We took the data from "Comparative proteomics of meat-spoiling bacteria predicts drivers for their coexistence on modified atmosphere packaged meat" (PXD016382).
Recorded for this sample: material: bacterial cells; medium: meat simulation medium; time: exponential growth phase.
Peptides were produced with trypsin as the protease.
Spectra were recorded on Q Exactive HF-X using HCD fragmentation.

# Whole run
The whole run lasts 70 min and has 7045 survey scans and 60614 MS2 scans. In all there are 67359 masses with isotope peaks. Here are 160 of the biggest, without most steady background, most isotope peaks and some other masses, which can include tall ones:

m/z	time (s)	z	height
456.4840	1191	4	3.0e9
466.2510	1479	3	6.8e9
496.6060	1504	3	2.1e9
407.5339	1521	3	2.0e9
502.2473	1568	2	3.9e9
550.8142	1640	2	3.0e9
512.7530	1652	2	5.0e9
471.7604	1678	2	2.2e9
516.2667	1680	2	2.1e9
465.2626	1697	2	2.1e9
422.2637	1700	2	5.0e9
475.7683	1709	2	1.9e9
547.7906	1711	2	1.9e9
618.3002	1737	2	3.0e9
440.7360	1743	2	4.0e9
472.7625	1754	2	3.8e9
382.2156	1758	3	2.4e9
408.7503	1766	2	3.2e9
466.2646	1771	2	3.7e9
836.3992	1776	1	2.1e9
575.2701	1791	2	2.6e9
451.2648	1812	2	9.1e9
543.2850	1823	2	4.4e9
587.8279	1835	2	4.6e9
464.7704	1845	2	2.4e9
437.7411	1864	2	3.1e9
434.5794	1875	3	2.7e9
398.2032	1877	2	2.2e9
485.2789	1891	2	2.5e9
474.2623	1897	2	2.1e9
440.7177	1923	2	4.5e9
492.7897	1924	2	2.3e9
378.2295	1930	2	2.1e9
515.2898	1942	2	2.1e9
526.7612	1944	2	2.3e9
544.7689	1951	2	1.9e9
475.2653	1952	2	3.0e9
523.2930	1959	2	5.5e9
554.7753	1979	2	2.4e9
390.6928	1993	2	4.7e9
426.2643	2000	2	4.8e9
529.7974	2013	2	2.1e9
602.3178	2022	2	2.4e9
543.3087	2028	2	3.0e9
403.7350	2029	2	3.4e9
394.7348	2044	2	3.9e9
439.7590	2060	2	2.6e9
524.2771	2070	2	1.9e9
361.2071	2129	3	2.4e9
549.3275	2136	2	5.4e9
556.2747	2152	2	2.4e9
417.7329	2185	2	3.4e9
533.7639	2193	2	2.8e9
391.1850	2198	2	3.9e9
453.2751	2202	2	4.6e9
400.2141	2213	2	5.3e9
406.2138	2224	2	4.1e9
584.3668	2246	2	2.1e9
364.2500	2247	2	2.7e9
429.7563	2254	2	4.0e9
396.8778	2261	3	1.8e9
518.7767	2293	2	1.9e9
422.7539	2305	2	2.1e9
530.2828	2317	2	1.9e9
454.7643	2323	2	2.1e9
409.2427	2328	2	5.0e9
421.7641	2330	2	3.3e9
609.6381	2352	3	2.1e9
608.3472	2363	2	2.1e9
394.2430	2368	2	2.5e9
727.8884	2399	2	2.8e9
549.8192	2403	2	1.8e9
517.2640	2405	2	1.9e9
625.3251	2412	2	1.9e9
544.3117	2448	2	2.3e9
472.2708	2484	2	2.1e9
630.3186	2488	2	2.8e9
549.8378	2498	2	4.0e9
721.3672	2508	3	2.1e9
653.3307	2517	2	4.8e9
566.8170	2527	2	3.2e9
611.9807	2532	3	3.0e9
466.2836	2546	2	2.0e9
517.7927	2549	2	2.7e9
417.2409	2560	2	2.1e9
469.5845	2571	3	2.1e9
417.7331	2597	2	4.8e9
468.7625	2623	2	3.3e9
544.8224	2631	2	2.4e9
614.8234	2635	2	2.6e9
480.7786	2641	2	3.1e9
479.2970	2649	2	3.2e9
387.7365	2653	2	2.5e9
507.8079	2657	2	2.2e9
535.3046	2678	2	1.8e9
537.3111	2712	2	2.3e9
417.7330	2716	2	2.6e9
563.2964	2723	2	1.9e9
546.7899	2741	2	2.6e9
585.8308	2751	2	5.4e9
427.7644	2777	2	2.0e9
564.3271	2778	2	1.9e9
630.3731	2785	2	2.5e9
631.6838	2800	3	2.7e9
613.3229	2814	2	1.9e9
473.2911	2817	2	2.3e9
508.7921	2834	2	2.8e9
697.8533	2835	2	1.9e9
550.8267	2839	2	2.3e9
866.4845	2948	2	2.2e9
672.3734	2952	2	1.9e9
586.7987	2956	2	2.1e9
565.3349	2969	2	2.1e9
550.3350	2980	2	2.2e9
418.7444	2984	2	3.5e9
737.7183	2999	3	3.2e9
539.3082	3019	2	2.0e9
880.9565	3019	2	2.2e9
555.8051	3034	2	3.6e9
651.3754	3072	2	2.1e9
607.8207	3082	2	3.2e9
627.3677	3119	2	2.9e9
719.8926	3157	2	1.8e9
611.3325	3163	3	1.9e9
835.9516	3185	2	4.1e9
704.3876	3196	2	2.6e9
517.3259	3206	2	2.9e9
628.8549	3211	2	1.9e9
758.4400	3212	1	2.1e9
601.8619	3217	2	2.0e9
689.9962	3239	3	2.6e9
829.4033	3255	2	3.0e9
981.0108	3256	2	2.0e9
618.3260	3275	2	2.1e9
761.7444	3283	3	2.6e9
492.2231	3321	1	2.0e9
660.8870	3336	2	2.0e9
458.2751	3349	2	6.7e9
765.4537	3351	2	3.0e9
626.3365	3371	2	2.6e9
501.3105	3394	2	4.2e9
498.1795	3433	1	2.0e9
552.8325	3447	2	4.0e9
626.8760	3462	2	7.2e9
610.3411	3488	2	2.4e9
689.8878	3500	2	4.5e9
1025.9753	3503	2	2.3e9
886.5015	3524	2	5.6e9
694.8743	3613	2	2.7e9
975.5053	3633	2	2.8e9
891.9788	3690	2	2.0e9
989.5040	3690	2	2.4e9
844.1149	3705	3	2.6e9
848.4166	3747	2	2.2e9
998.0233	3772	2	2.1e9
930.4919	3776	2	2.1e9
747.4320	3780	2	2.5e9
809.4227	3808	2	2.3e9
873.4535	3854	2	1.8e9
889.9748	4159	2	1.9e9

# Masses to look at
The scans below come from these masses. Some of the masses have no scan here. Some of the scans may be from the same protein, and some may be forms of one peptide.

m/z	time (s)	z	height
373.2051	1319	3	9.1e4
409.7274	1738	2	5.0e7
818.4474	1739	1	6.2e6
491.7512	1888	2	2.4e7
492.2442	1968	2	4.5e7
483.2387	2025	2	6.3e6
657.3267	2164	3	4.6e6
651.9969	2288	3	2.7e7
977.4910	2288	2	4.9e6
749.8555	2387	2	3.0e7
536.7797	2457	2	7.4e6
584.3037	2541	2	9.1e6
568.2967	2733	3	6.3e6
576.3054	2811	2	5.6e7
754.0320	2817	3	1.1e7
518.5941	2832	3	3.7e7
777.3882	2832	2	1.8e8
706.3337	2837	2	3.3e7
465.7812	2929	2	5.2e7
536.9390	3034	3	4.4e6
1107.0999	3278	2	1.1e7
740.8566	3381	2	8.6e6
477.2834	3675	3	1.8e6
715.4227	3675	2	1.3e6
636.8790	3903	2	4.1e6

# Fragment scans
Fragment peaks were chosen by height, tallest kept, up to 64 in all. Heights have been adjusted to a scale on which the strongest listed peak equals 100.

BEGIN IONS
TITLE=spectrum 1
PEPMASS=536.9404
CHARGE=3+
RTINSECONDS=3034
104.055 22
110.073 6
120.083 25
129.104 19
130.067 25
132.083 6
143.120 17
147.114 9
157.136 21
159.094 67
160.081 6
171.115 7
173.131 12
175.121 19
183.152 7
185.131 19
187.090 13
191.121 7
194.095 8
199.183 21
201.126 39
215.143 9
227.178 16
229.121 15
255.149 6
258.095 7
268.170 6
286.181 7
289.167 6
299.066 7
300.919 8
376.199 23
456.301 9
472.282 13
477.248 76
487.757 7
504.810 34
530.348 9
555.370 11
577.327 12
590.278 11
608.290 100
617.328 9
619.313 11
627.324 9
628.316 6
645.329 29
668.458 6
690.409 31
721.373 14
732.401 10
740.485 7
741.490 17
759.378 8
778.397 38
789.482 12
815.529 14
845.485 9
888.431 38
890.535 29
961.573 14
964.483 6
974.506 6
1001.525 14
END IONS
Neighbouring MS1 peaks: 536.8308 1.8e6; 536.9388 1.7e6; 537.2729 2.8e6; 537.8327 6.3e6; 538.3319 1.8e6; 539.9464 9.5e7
Annotated peaks: 104.06 Imm-M; 143.12 internal GI-CO; 159.09 Imm-W; 171.12 internal GI; 173.13 internal SI-CO; 175.12 y_1; 201.13 internal SI; 289.17 y_2; 376.20 y_3; 477.25 y_4; 590.28 y_5-H2O; 608.29 y_5; 627.32 b_6-H2O; 645.33 b_6; 721.37 y_6; 778.40 y_7; 888.43 b_8; 964.48 y_8; 1001.53 b_9
Best match: KDNSSIWGIMTSNR, probability 0.99
Source protein: / Glutamine transport system permease protein GlnP (TC 3.A.1.3.2) (C122C_0943, A0A9Q3XTB2)
Apparently also in the isolation window: IATVISELTK (2+), giving 147.11 y_1; 185.13 b_2; 286.18 b_3; 577.33 y_5; 690.41 y_6; 789.48 y_7; 890.54 y_8; 961.57 y_9

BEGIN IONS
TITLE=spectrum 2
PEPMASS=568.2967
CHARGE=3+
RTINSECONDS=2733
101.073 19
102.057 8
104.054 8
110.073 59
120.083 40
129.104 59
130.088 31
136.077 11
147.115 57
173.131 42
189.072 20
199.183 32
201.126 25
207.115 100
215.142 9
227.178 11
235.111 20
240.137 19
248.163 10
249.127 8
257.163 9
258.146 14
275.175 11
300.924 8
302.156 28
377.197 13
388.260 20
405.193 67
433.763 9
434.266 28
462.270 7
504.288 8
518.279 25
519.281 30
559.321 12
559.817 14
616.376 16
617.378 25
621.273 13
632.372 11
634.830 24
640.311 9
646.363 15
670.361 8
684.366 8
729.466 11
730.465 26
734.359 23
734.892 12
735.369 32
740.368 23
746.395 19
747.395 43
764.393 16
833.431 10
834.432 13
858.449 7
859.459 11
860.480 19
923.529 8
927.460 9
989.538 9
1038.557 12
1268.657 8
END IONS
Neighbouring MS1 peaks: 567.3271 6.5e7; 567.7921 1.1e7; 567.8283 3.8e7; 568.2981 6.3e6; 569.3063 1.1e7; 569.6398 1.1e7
Annotated peaks: 102.06 Imm-E; 120.08 Imm-F; 129.10 y_1-H2O; 130.09 y_1-NH3; 147.12 y_1; 207.12 a_2; 235.11 b_2; 248.16 y_2; 433.76 y_7++; 462.27 y_8++; 634.83 y_11++; 684.37 y_12++; 734.89 y_13++; 923.53 y_8; 1038.56 y_9; 1268.66 y_11
Best match: SFTVTEN(deam)GKEIFTTK, probability 0.98
Source protein: Sucrose phosphorylase (gtfA, A0A9Q3SZL5)

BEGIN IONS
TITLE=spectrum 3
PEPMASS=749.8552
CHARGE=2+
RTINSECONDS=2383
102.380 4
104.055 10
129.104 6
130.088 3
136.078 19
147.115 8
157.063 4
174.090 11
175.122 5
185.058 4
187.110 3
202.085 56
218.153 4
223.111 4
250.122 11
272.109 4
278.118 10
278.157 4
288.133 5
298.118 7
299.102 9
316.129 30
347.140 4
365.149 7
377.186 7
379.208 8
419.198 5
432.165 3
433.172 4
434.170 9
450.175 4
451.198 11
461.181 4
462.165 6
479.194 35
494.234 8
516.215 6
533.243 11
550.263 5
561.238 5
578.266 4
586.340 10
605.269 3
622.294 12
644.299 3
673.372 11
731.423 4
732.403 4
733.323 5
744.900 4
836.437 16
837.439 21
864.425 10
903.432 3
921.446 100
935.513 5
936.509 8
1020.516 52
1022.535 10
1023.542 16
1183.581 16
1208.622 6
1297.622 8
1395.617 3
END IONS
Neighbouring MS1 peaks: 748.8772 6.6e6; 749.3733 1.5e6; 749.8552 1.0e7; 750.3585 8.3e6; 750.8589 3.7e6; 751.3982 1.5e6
Annotated peaks: 104.06 Imm-M; 129.10 y_1-H2O; 130.09 y_1-NH3; 136.08 Imm-Y; 147.12 y_1; 174.09 a_2; 185.06 b_2-NH3; 202.09 b_2; 250.12 internal NY-CO; 278.12 internal NY; 278.16 y_2; 288.13 a_3; 298.12 b_3-H2O; 299.10 b_3-NH3; 316.13 b_3; 347.14 internal SNY-H2O; 365.15 internal SNY; 377.19 internal NYV; 379.21 y_3; 451.20 a_4; 461.18 b_4-H2O; 462.17 b_4-NH3; 479.19 b_4; 494.23 y_4; 561.24 b_5-NH3; 578.27 b_5; 605.27 y_5-NH3; 622.29 y_5; 733.32 y_6-H2O; 864.43 y_7; 903.43 y_8-H2O; 921.45 y_8; 1020.52 y_9; 1183.58 y_10; 1297.62 y_11
Best match: NSNYVGIEQDTMK, probability 0.99
Source protein: / Glutamine transport system permease protein GlnP (TC 3.A.1.3.2) (C122C_0943, A0A9Q3XTB2)
Apparently also in the isolation window: ASMGQSVYSPSLNR (2+), giving 175.12 y_1; 586.34 y_5; 673.37 y_6; 836.44 y_7; 935.51 y_8; 1022.54 y_9

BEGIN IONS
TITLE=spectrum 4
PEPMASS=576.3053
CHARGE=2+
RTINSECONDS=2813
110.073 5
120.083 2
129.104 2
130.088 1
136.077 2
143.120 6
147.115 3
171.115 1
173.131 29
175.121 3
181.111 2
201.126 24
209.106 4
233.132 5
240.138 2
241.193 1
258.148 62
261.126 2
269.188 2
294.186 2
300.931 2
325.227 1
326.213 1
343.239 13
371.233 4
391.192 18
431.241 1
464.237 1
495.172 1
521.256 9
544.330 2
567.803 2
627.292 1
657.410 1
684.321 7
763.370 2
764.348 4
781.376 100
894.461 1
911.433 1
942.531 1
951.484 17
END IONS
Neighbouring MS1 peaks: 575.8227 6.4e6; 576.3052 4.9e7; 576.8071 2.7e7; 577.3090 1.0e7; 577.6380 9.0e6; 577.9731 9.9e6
Annotated peaks: 136.08 Imm-Y; 143.12 internal LG-CO; 171.12 internal LG; 173.13 a_2; 175.12 y_1; 201.13 b_2; 233.13 internal PY-CO; 240.14 b_3-H2O; 258.15 b_3; 261.13 internal PY; 343.24 a_4; 371.23 b_4; 391.19 y_7++; 464.24 y_4; 521.26 y_5; 684.32 y_6; 763.37 y_7-H2O; 764.35 y_7-NH3; 781.38 y_7; 894.46 y_8; 951.48 y_9
Best match: SLGLPYGSAMR, probability 0.99
Source protein: / Glutamine transport system permease protein GlnP (TC 3.A.1.3.2) (C122C_0943, A0A9Q3XTB2)

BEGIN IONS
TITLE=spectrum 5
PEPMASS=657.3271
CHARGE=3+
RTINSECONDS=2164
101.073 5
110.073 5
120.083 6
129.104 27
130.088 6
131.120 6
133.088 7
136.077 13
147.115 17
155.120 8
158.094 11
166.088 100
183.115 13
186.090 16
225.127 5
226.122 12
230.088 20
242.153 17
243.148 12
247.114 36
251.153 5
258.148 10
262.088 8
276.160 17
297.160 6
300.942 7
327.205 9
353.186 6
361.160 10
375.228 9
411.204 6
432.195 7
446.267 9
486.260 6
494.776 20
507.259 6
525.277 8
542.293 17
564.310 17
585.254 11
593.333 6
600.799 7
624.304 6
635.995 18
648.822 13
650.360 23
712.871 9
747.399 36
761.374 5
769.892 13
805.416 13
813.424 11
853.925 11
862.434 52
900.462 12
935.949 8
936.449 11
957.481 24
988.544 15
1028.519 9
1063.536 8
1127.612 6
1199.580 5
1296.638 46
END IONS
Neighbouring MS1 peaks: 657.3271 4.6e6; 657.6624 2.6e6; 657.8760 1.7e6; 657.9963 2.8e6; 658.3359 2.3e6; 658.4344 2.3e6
Annotated peaks: 120.08 Imm-F; 129.10 y_1-H2O; 130.09 y_1-NH3; 136.08 Imm-Y; 147.12 y_1; 158.09 internal NA-CO; 183.12 b_2-CH4SO; 186.09 internal NA; 243.15 internal NK; 247.11 b_2; 258.15 y_2-H2O; 262.09 internal M(ox)N; 276.16 y_2; 297.16 b_3-CH4SO; 361.16 b_3; 375.23 y_3; 432.20 b_4; 446.27 y_4; 507.26 b_10++; 593.33 y_5; 624.30 y_18+++; 636.00 precursor-CH4SO+++; 648.82 y_13++; 650.36 y_6; 712.87 y_14++; 761.37 y_15-NH3++; 769.89 y_15++; 805.42 y_16++; 813.42 y_7; 853.93 y_17-NH3++; 862.43 y_17++; 900.46 y_8; 935.95 y_18++; 936.45 y_18++ iso1; 957.48 y_9; 1028.52 y_10; 1199.58 y_12; 1296.64 y_13
Best match: VM(ox)NANKPGNAGSYGFAVEK, probability 0.99
Source protein: / Glutamine transport system permease protein GlnP (TC 3.A.1.3.2) (C122C_0943, A0A9Q3XTB2)

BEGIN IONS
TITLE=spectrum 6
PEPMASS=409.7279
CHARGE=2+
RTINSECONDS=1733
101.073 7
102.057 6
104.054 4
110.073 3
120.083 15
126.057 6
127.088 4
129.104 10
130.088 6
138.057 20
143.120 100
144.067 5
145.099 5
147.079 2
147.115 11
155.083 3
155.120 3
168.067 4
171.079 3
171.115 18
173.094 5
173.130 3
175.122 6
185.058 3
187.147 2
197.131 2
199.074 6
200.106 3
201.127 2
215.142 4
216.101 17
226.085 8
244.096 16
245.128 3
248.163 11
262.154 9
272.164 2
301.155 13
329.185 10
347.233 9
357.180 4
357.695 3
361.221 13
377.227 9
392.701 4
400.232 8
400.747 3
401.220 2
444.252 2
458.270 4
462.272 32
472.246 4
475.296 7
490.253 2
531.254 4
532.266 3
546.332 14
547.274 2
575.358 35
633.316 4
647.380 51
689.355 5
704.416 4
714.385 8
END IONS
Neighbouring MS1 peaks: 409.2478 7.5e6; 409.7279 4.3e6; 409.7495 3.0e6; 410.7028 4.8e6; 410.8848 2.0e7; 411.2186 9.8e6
Annotated peaks: 102.06 Imm-E; 175.12 y_1; 216.10 a_2; 226.09 b_2-H2O; 244.10 b_2; 245.13 y_2-NH3; 262.15 y_2; 329.19 a_3; 357.18 b_3; 361.22 y_3; 462.27 y_4; 575.36 y_5
Best match: NELTVSR, probability 0.98
Source protein: Sucrose phosphorylase (gtfA, A0A9Q3SZL5)

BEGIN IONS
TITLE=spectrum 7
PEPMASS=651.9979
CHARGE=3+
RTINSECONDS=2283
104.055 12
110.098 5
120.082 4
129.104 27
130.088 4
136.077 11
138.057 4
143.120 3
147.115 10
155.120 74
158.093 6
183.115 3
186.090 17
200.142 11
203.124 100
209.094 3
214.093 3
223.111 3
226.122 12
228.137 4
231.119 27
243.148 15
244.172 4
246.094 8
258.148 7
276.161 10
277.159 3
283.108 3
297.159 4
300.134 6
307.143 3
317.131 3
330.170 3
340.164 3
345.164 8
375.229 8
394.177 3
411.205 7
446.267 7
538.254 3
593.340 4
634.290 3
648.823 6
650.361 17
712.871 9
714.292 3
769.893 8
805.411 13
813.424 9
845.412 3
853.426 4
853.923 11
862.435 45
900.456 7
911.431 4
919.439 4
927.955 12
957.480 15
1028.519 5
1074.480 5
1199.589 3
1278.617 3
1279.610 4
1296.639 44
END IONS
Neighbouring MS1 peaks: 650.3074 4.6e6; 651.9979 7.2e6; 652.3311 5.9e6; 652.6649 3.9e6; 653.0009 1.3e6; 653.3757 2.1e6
Against scan 5, this peptide measures about 15.99 Da lighter. Shared peaks include scan 5's y_10, y_12, y_13, y_13++, y_14++, y_15++, y_16++ and y_17++. Shifted by that mass, divided by the ion's charge: scan 5's b_2 to 231.12, b_3 to 345.16, y_18++ to 927.96.
Annotated peaks: 104.06 Imm-M; 120.08 Imm-F; 129.10 y_1-H2O; 130.09 y_1-NH3; 136.08 Imm-Y; 147.12 y_1; 158.09 internal NA-CO; 186.09 internal NA; 203.12 a_2; 231.12 b_2; 243.15 internal NK; 246.09 internal MN; 258.15 y_2-H2O; 276.16 y_2; 300.13 internal NAN; 317.13 internal MNA; 340.16 internal PGNA; 345.16 b_3; 375.23 y_3; 446.27 y_4; 593.34 y_5; 648.82 y_13++; 650.36 y_6; 712.87 y_14++; 769.89 y_15++; 805.41 y_16++; 813.42 y_7; 853.43 y_17-H2O++; 853.92 y_17-NH3++; 862.44 y_17++; 900.46 y_8; 919.44 y_18-NH3++; 927.96 y_18++; 957.48 y_9; 1028.52 y_10; 1199.59 y_12; 1278.62 y_13-H2O; 1279.61 y_13-NH3; 1296.64 y_13
Best match: VMNANKPGNAGSYGFAVEK, probability 0.99
Source protein: / Glutamine transport system permease protein GlnP (TC 3.A.1.3.2) (C122C_0943, A0A9Q3XTB2)

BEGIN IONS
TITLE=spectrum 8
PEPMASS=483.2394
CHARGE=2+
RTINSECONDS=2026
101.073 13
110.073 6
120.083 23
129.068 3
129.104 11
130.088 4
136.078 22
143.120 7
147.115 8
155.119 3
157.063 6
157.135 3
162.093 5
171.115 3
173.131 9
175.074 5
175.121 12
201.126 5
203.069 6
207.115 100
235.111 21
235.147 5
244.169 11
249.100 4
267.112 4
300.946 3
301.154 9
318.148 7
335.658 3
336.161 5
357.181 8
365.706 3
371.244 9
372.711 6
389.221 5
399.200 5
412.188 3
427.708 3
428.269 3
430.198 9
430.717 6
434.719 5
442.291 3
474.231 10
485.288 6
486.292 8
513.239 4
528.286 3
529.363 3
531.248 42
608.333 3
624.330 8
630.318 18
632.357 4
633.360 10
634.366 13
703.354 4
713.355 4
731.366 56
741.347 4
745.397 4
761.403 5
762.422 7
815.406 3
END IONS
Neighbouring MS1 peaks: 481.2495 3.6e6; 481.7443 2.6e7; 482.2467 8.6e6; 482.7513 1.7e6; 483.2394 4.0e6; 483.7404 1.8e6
Against scan 2, this peptide measures about 737.40 Da lighter. Recurring here: that scan's b_2 and y_1. Moved by the same mass: scan 2's y_9 to 301.15 (y_3 here), y_11 to 531.25 (y_5 here).
Annotated peaks: 120.08 Imm-F; 129.10 y_1-H2O; 130.09 y_1-NH3; 147.12 y_1; 173.13 internal TV-CO; 201.13 internal TV; 207.12 a_2; 235.11 b_2; 301.15 y_3; 318.15 b_3-H2O; 336.16 b_3; 357.18 y_7-H2O++; 412.19 y_4-H2O; 430.20 y_4; 430.72 y_8-H2O++; 474.23 precursor-H2O++; 513.24 y_5-H2O; 531.25 y_5; 630.32 y_6; 713.36 y_7-H2O; 731.37 y_7
Best match: SFTVTEN(-nh3)GK, probability 0.70
Source protein: Sucrose phosphorylase (gtfA, A0A9Q3SZL5), if the peptide is right

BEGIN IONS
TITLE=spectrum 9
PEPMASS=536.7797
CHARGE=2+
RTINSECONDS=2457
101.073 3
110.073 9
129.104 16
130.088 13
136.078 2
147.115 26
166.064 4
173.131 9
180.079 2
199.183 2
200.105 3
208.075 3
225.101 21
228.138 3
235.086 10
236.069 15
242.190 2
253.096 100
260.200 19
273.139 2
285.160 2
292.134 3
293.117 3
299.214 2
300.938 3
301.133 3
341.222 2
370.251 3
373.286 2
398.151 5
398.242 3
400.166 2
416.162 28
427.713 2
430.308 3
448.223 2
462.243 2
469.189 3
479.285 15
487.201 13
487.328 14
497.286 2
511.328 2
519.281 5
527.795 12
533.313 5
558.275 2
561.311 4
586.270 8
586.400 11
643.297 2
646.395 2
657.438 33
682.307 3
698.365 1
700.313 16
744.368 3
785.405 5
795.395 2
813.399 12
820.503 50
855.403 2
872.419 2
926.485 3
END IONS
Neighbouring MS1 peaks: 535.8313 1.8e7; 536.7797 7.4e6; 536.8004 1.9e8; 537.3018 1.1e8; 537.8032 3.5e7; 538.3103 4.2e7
Annotated peaks: 129.10 y_1-H2O; 130.09 y_1-NH3; 136.08 Imm-Y; 147.12 y_1; 173.13 a_2; 427.71 y_7-H2O++; 643.30 y_5; 744.37 y_6; 855.40 y_7-NH3; 872.42 y_7
Best match: SLQTEYGFK, probability 0.90
Source protein: / Glutamine transport system permease protein GlnP (TC 3.A.1.3.2) (C122C_0943, A0A9Q3XTB2)

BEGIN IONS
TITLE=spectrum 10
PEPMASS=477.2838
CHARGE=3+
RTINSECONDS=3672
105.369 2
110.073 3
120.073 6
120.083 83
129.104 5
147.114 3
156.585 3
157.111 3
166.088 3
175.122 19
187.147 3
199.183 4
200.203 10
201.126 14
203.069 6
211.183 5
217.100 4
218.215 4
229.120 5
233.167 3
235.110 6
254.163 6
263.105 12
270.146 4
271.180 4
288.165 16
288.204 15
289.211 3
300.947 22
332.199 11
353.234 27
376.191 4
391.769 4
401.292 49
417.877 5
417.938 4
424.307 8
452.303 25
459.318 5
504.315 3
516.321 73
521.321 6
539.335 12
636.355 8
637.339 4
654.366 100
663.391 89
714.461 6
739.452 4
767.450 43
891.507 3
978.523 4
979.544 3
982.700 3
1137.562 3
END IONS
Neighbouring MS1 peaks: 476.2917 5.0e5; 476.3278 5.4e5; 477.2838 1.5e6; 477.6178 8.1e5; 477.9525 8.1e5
Annotated peaks: 120.08 Imm-F; 157.11 y_1-H2O; 175.12 y_1; 201.13 internal N(deam)L-CO; 203.07 internal SN(deam); 229.12 internal N(deam)L; 235.11 internal FD-CO; 254.16 b_2; 263.11 internal FD; 271.18 y_2-NH3; 288.20 y_2; 332.20 y_5++; 353.23 b_3; 376.19 internal N(deam)LF; 401.29 y_3; 424.31 a_4; 452.30 b_4; 516.32 y_4; 521.32 b_5-H2O; 539.34 b_5; 636.36 b_6-H2O; 637.34 b_6-NH3; 654.37 b_6; 663.39 y_5; 739.45 a_7; 767.45 b_7; 891.51 y_7
Best match: RPVVSN(deam)LFDLLR, probability 0.99
Source protein: Sucrose phosphorylase (gtfA, A0A9Q3SZL5)

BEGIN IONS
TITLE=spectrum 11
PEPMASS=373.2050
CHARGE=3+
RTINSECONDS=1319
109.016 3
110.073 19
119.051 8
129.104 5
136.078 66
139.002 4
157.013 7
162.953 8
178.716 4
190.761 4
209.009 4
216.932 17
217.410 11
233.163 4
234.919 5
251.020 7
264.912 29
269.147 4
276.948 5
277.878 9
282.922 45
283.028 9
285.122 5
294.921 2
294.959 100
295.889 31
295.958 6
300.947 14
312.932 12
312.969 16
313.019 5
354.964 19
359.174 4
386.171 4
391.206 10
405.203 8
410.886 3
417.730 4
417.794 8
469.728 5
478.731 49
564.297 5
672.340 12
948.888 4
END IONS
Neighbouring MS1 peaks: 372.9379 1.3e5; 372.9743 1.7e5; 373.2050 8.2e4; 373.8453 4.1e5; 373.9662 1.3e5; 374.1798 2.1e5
Annotated peaks: nothing assigned
Best match: unidentified

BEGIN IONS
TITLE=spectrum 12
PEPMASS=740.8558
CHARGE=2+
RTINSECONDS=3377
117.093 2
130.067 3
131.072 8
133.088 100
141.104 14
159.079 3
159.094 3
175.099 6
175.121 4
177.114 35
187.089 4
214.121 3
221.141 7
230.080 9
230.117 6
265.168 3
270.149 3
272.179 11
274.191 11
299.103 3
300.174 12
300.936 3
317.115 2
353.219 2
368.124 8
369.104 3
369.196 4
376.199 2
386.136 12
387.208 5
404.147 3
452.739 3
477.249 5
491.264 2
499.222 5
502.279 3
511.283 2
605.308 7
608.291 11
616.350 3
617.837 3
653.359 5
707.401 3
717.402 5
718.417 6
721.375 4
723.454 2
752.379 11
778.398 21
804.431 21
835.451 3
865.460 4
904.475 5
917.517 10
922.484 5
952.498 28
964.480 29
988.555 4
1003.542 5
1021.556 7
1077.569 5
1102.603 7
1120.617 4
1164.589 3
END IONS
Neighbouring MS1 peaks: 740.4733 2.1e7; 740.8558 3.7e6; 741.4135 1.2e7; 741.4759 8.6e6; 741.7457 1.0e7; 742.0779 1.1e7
Relative to scan 1, this peptide measures about 128.10 Da lighter. The peaks in common include that scan's y_1, y_3, y_4, y_5, y_6, y_7 and y_8.
Annotated peaks: 159.09 Imm-W; 175.12 y_1; 230.08 b_2; 299.10 b_3-H2O; 317.12 b_3; 369.20 internal SIW-H2O; 376.20 y_3; 386.14 b_4-H2O; 387.21 internal SIW; 404.15 b_4; 477.25 y_4; 499.22 b_5-H2O; 608.29 y_5; 721.38 y_6; 778.40 y_7; 964.48 y_8; 1077.57 y_9; 1164.59 y_10
Best match: DNSSIWGIMTSNR, probability 0.99
Source protein: / Glutamine transport system permease protein GlnP (TC 3.A.1.3.2) (C122C_0943, A0A9Q3XTB2)

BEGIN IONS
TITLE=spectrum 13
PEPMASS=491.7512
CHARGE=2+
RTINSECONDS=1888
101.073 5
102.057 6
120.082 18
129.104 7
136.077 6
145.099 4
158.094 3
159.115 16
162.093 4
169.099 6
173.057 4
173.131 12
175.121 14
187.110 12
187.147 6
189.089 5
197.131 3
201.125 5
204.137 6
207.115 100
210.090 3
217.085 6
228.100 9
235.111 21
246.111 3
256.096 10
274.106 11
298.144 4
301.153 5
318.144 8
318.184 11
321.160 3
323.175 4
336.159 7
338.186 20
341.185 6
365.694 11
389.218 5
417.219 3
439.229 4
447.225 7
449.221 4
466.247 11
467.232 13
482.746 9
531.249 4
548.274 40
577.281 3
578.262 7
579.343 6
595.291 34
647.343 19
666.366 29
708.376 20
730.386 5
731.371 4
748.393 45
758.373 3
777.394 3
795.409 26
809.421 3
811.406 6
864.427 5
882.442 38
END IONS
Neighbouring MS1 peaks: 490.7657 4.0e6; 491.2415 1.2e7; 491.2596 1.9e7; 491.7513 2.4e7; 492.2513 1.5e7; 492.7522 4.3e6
Relative to scan 2, the neutral mass is about 720.38 Da lighter. The peaks in common include scan 2's b_2. Shifted by that mass: scan 2's y_9 to 318.18 (y_3 here), y_11 to 548.27 (y_5 here).
Annotated peaks: 102.06 Imm-E; 120.08 Imm-F; 129.10 y_1-H2O; 173.13 internal TV-CO; 187.11 y_2-NH3; 201.13 internal TV; 204.14 y_2; 207.12 a_2; 235.11 b_2; 301.15 y_3-NH3; 318.18 y_3; 336.16 b_3; 365.69 y_7-H2O++; 417.22 b_4-H2O; 439.23 y_8-H2O++; 447.23 y_4; 482.75 precursor-H2O++; 531.25 y_5-NH3; 548.27 y_5; 647.34 y_6; 730.39 y_7-H2O; 731.37 y_7-NH3; 748.39 y_7
Best match: SFTVTENGK, probability 0.99
Source protein: Sucrose phosphorylase (gtfA, A0A9Q3SZL5)
Apparently also in the isolation window: DGTLQEYR (2+), giving 173.06 b_2; 175.12 y_1; 274.11 b_3; 338.19 y_2; 467.23 y_3; 595.29 y_4; 708.38 y_5; 809.42 y_6

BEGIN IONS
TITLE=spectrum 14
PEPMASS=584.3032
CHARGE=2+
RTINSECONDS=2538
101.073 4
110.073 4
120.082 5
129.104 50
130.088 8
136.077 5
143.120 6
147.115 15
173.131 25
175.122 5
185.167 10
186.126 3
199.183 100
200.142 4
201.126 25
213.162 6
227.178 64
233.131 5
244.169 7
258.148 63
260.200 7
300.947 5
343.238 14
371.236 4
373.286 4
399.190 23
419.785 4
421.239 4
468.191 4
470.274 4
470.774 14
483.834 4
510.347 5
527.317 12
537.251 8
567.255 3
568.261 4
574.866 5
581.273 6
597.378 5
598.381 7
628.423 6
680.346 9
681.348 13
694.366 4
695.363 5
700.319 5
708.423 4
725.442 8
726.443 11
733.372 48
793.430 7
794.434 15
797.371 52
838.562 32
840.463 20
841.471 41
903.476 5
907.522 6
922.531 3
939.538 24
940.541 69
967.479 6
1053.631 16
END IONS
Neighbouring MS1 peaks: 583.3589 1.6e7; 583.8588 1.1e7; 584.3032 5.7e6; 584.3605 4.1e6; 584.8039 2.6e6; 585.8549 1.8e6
Relative to scan 4, the neutral mass is about 16.00 Da heavier. The peaks in common include that scan's b_2, b_3, b_4 and y_1. Shifted by that mass, divided by the ion's charge: scan 4's y_5 to 537.25, y_6 to 700.32, y_7 to 797.37, y_7++ to 399.19, y_9 to 967.48.
Annotated peaks: 136.08 Imm-Y; 173.13 a_2; 175.12 y_1; 201.13 b_2; 258.15 b_3; 343.24 a_4; 371.24 b_4; 399.19 y_7++; 537.25 y_5; 700.32 y_6; 733.37 y_7-CH4SO; 797.37 y_7; 903.48 y_9-CH4SO; 967.48 y_9
Best match: SLGLPYGSAM(ox)R, probability 0.99
Source protein: / Glutamine transport system permease protein GlnP (TC 3.A.1.3.2) (C122C_0943, A0A9Q3XTB2)

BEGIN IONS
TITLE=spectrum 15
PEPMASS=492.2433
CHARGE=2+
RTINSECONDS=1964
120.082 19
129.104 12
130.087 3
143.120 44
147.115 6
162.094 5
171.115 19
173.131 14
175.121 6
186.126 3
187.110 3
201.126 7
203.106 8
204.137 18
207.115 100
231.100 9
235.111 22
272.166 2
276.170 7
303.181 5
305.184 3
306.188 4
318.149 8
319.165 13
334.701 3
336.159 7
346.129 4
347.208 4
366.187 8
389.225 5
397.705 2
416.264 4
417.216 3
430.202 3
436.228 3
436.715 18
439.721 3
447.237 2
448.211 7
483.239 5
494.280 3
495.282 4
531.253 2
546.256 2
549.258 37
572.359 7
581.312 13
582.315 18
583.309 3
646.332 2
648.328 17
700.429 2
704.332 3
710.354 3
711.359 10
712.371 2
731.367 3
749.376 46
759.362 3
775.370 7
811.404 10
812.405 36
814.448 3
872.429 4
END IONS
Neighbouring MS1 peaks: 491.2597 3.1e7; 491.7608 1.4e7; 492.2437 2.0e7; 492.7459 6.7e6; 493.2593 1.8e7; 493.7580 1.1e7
Compared with scan 13, this peptide measures about 0.98 Da heavier. Shared peaks include that scan's b_2, b_3 and y_2. Moved by the same mass: scan 13's y_3 to 319.17, y_4 to 448.21, y_5 to 549.26, y_6 to 648.33, y_7 to 749.38.
Annotated peaks: 120.08 Imm-F; 129.10 y_1-H2O; 130.09 y_1-NH3; 147.12 y_1; 173.13 internal TV-CO; 186.13 y_2-H2O; 187.11 y_2-NH3; 201.13 internal TV; 203.11 internal TE-CO; 204.14 y_2; 207.12 a_2; 231.10 internal TE; 235.11 b_2; 318.15 b_3-H2O; 319.17 y_3; 336.16 b_3; 346.13 internal TEN(deam); 366.19 y_7-H2O++; 417.22 b_4-H2O; 430.20 y_4-H2O; 439.72 y_8-H2O++; 448.21 y_4; 483.24 precursor-H2O++; 531.25 y_5-H2O; 549.26 y_5; 648.33 y_6; 731.37 y_7-H2O; 749.38 y_7
Best match: SFTVTEN(deam)GK, probability 0.99
Source protein: Sucrose phosphorylase (gtfA, A0A9Q3SZL5)

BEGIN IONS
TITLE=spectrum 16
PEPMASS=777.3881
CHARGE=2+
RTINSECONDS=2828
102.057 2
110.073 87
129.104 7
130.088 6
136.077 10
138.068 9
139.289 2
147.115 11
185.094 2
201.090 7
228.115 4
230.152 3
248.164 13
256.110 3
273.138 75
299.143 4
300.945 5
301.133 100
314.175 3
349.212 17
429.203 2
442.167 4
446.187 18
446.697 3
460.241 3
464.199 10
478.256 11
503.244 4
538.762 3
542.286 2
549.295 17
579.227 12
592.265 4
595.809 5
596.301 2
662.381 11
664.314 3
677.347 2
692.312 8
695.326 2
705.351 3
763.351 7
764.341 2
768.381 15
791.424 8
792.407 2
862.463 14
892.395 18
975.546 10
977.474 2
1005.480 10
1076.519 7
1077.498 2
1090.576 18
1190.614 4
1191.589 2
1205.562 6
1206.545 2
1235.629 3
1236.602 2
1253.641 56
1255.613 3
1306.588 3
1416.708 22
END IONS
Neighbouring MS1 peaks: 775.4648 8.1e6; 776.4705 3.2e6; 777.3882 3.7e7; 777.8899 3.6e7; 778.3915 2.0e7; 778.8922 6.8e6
Annotated peaks: 102.06 Imm-E; 110.07 Imm-H; 129.10 y_1-H2O; 130.09 y_1-NH3; 136.08 Imm-Y; 147.12 y_1; 201.09 internal AE; 230.15 y_2-H2O; 248.16 y_2; 273.14 a_2; 301.13 b_2; 314.18 internal LAE; 349.21 y_3; 429.20 internal DLAE; 442.17 internal YYD; 446.19 b_3-H2O; 446.70 b_7++; 460.24 y_4-H2O; 464.20 b_3; 478.26 y_4; 503.24 b_8++; 538.76 b_9++; 549.30 y_5; 579.23 b_4; 662.38 y_6; 664.31 a_5; 692.31 b_5; 695.33 b_12-H2O++; 763.35 b_6; 768.38 precursor-H2O++; 791.42 y_7; 862.46 y_8; 892.40 b_7; 975.55 y_9; 1005.48 b_8; 1076.52 b_9; 1090.58 y_10; 1205.56 b_10; 1235.63 y_11-H2O; 1253.64 y_11; 1416.71 y_12
Best match: HYYDLAEIAETTK, probability 0.99
Source protein: Sucrose phosphorylase (gtfA, A0A9Q3SZL5)

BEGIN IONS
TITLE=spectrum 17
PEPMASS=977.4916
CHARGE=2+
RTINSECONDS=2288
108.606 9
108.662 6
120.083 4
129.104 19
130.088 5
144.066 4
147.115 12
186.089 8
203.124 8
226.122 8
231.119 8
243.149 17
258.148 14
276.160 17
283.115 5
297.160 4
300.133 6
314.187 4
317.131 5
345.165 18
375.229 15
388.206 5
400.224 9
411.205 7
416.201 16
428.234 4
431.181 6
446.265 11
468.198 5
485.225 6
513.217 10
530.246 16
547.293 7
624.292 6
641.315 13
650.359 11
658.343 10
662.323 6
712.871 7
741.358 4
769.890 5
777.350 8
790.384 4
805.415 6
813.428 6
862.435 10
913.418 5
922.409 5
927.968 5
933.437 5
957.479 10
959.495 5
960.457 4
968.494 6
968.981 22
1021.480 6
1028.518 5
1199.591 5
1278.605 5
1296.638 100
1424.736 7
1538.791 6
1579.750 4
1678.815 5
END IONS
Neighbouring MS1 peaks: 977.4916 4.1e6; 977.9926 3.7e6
The same neutral mass as scan 7, in a different charge state and at about the same time. Shared peaks include scan 7's y_9, y_10, y_12, y_13, y_14++, y_15++, y_16++ and y_17++.
Annotated peaks: 120.08 Imm-F; 129.10 y_1-H2O; 130.09 y_1-NH3; 147.12 y_1; 186.09 internal NA; 203.12 a_2; 231.12 b_2; 243.15 internal NK; 258.15 y_2-H2O; 276.16 y_2; 300.13 internal NAN; 314.19 internal ANK; 317.13 internal MNA; 345.17 b_3; 375.23 y_3; 388.21 a_4; 416.20 b_4; 428.23 internal NANK; 446.27 y_4; 513.22 b_5-NH3; 530.25 b_5; 641.32 b_6-NH3; 650.36 y_6; 658.34 b_6; 712.87 y_14++; 769.89 y_15++; 790.38 b_16++; 805.42 y_16++; 813.43 y_7; 862.44 y_17++; 957.48 y_9; 968.49 precursor-H2O++; 968.98 precursor-NH3++; 1028.52 y_10; 1199.59 y_12; 1296.64 y_13; 1424.74 y_14; 1538.79 y_15; 1579.75 b_16; 1678.82 b_17
Best match: VMNANKPGNAGSYGFAVEK, probability 0.99
Source protein: / Glutamine transport system permease protein GlnP (TC 3.A.1.3.2) (C122C_0943, A0A9Q3XTB2)

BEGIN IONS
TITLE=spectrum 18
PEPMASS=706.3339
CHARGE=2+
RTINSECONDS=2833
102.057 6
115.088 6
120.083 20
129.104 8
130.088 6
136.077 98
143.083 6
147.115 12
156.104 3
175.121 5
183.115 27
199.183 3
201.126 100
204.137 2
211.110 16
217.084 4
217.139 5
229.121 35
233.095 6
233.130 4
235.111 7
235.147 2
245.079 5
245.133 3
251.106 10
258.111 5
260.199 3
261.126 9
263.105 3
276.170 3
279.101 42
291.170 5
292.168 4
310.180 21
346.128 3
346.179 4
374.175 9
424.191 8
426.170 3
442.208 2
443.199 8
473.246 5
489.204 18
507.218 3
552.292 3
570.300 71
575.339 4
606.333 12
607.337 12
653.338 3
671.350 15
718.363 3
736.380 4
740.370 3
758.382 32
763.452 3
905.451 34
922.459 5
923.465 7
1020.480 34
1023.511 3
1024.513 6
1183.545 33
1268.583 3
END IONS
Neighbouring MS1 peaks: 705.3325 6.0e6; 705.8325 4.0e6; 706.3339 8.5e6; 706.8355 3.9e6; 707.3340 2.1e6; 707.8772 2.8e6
Annotated peaks: 102.06 a_1; 120.08 Imm-F; 129.10 y_1-H2O; 130.09 y_1-NH3; 136.08 Imm-Y; 147.12 y_1; 201.13 a_2; 211.11 b_2-H2O; 229.12 b_2; 233.13 internal PY-CO; 235.11 internal FS; 251.11 internal YD-CO; 261.13 internal PY; 263.11 internal DF; 279.10 internal YD; 292.17 y_2-H2O; 310.18 y_2; 374.18 b_3-H2O; 424.19 internal PYY; 426.17 internal YDF; 473.25 y_3; 489.20 b_4-H2O; 507.22 b_4; 552.29 y_4-H2O; 570.30 y_4; 653.34 y_5-H2O; 671.35 y_5; 740.37 y_6-H2O; 758.38 y_6; 905.45 y_7; 1020.48 y_8; 1183.55 y_9
Best match: EVYDFSTPYYK, probability 0.99
Source protein: / Glutamine transport system permease protein GlnP (TC 3.A.1.3.2) (C122C_0943, A0A9Q3XTB2)

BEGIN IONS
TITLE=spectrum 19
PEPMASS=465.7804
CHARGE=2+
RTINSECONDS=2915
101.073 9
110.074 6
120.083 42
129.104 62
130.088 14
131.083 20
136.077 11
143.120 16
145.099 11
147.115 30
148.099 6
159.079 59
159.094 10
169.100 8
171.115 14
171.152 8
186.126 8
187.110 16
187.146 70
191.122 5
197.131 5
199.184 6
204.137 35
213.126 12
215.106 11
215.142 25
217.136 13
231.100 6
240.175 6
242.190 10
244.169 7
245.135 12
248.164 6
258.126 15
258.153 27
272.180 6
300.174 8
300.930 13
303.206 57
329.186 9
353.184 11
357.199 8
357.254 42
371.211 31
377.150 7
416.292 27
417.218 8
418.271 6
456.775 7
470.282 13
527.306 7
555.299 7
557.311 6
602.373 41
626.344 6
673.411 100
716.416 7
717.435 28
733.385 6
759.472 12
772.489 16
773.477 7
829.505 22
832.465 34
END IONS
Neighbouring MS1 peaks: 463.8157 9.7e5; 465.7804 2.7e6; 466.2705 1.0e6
Annotated peaks: 129.10 y_1-H2O; 130.09 y_1-NH3; 131.08 a_2; 147.12 y_1; 159.08 b_2; 159.09 Imm-W; 186.13 y_2-H2O; 187.11 y_2-NH3; 204.14 y_2; 303.21 y_3; 329.19 b_4; 357.20 internal VAW; 371.21 internal AWI; 416.29 y_4; 456.78 precursor-H2O++; 470.28 internal VAWI; 602.37 y_5; 673.41 y_6; 772.49 y_7; 829.51 y_8
Best match: TGVAWIVGK, probability 0.99
Source protein: / Glutamine transport system permease protein GlnP (TC 3.A.1.3.2) (C122C_0943, A0A9Q3XTB2)

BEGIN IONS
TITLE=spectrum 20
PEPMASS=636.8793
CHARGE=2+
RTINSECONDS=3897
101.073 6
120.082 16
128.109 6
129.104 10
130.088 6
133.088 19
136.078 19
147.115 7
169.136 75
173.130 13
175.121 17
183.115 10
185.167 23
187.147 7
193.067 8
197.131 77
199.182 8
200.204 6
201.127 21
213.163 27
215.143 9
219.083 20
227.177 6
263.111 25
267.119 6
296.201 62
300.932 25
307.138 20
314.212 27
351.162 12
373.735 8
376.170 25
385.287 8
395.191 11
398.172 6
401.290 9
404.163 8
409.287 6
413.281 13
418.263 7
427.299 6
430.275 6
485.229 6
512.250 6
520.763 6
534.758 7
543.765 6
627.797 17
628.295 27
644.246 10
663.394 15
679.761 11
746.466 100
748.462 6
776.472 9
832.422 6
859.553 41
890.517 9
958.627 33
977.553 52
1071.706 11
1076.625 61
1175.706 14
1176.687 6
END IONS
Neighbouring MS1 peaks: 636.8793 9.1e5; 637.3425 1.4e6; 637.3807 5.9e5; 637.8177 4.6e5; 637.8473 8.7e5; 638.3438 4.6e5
Compared with scan 10, this peptide measures about 157.09 Da lighter. Recurring here: that scan's y_1, y_3 and y_5.
Annotated peaks: 120.08 Imm-F; 169.14 a_2; 175.12 y_1; 197.13 b_2; 296.20 b_3; 401.29 y_3; 663.39 y_5; 776.47 y_6; 890.52 y_7; 977.55 y_8; 1076.63 y_9; 1175.71 y_10
Best match: PVVSNLFDLLR, probability 0.99
Source protein: Sucrose phosphorylase (gtfA, A0A9Q3SZL5)

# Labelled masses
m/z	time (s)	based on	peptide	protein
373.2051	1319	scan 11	unlabelled	-
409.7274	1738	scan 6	NELTVSR	gtfA
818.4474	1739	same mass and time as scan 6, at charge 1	NELTVSR	gtfA
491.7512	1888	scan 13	SFTVTENGK	gtfA
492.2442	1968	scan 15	SFTVTEN(deam)GK	gtfA
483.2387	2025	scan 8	SFTVTEN(-nh3)GK (uncertain)	gtfA, if the peptide is right
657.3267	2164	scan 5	VM(ox)NANKPGNAGSYGFAVEK	/ Glutamine transport system permease protein GlnP (TC 3.A.1.3.2) (A0A9Q3XTB2)
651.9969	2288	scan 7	VMNANKPGNAGSYGFAVEK	/ Glutamine transport system permease protein GlnP (TC 3.A.1.3.2) (A0A9Q3XTB2)
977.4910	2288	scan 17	VMNANKPGNAGSYGFAVEK	/ Glutamine transport system permease protein GlnP (TC 3.A.1.3.2) (A0A9Q3XTB2)
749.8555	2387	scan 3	NSNYVGIEQDTMK	/ Glutamine transport system permease protein GlnP (TC 3.A.1.3.2) (A0A9Q3XTB2)
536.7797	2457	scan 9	SLQTEYGFK	/ Glutamine transport system permease protein GlnP (TC 3.A.1.3.2) (A0A9Q3XTB2)
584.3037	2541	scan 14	SLGLPYGSAM(ox)R	/ Glutamine transport system permease protein GlnP (TC 3.A.1.3.2) (A0A9Q3XTB2)
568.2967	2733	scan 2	SFTVTEN(deam)GKEIFTTK	gtfA
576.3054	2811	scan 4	SLGLPYGSAMR	/ Glutamine transport system permease protein GlnP (TC 3.A.1.3.2) (A0A9Q3XTB2)
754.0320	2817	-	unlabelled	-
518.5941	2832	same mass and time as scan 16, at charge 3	HYYDLAEIAETTK	gtfA
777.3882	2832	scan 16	HYYDLAEIAETTK	gtfA
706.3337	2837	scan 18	EVYDFSTPYYK	/ Glutamine transport system permease protein GlnP (TC 3.A.1.3.2) (A0A9Q3XTB2)
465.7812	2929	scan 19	TGVAWIVGK	/ Glutamine transport system permease protein GlnP (TC 3.A.1.3.2) (A0A9Q3XTB2)
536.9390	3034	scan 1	KDNSSIWGIMTSNR	/ Glutamine transport system permease protein GlnP (TC 3.A.1.3.2) (A0A9Q3XTB2)
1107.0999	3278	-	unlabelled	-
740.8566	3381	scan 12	DNSSIWGIMTSNR	/ Glutamine transport system permease protein GlnP (TC 3.A.1.3.2) (A0A9Q3XTB2)
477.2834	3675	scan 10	RPVVSN(deam)LFDLLR	gtfA
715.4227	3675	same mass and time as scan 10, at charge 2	RPVVSN(deam)LFDLLR	gtfA
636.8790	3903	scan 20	PVVSNLFDLLR	gtfA

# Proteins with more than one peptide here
- Scans 1, 3, 4, 5, 7, 9, 12, 14, 17, 18 and 19: 8 peptides of / Glutamine transport system permease protein GlnP (TC 3.A.1.3.2) (C122C_0943, A0A9Q3XTB2). These scans cover residues 46-58, 102-121, 150-158, 199-217, 260-273 and 386-396 of its 477 residues.
- Scans 2, 6, 10, 13, 15, 16 and 20: 6 peptides of Sucrose phosphorylase (gtfA, A0A9Q3SZL5). These scans cover residues 398-422, 444-450 and 469-483 of its 483 residues. Scan 8 may belong here too.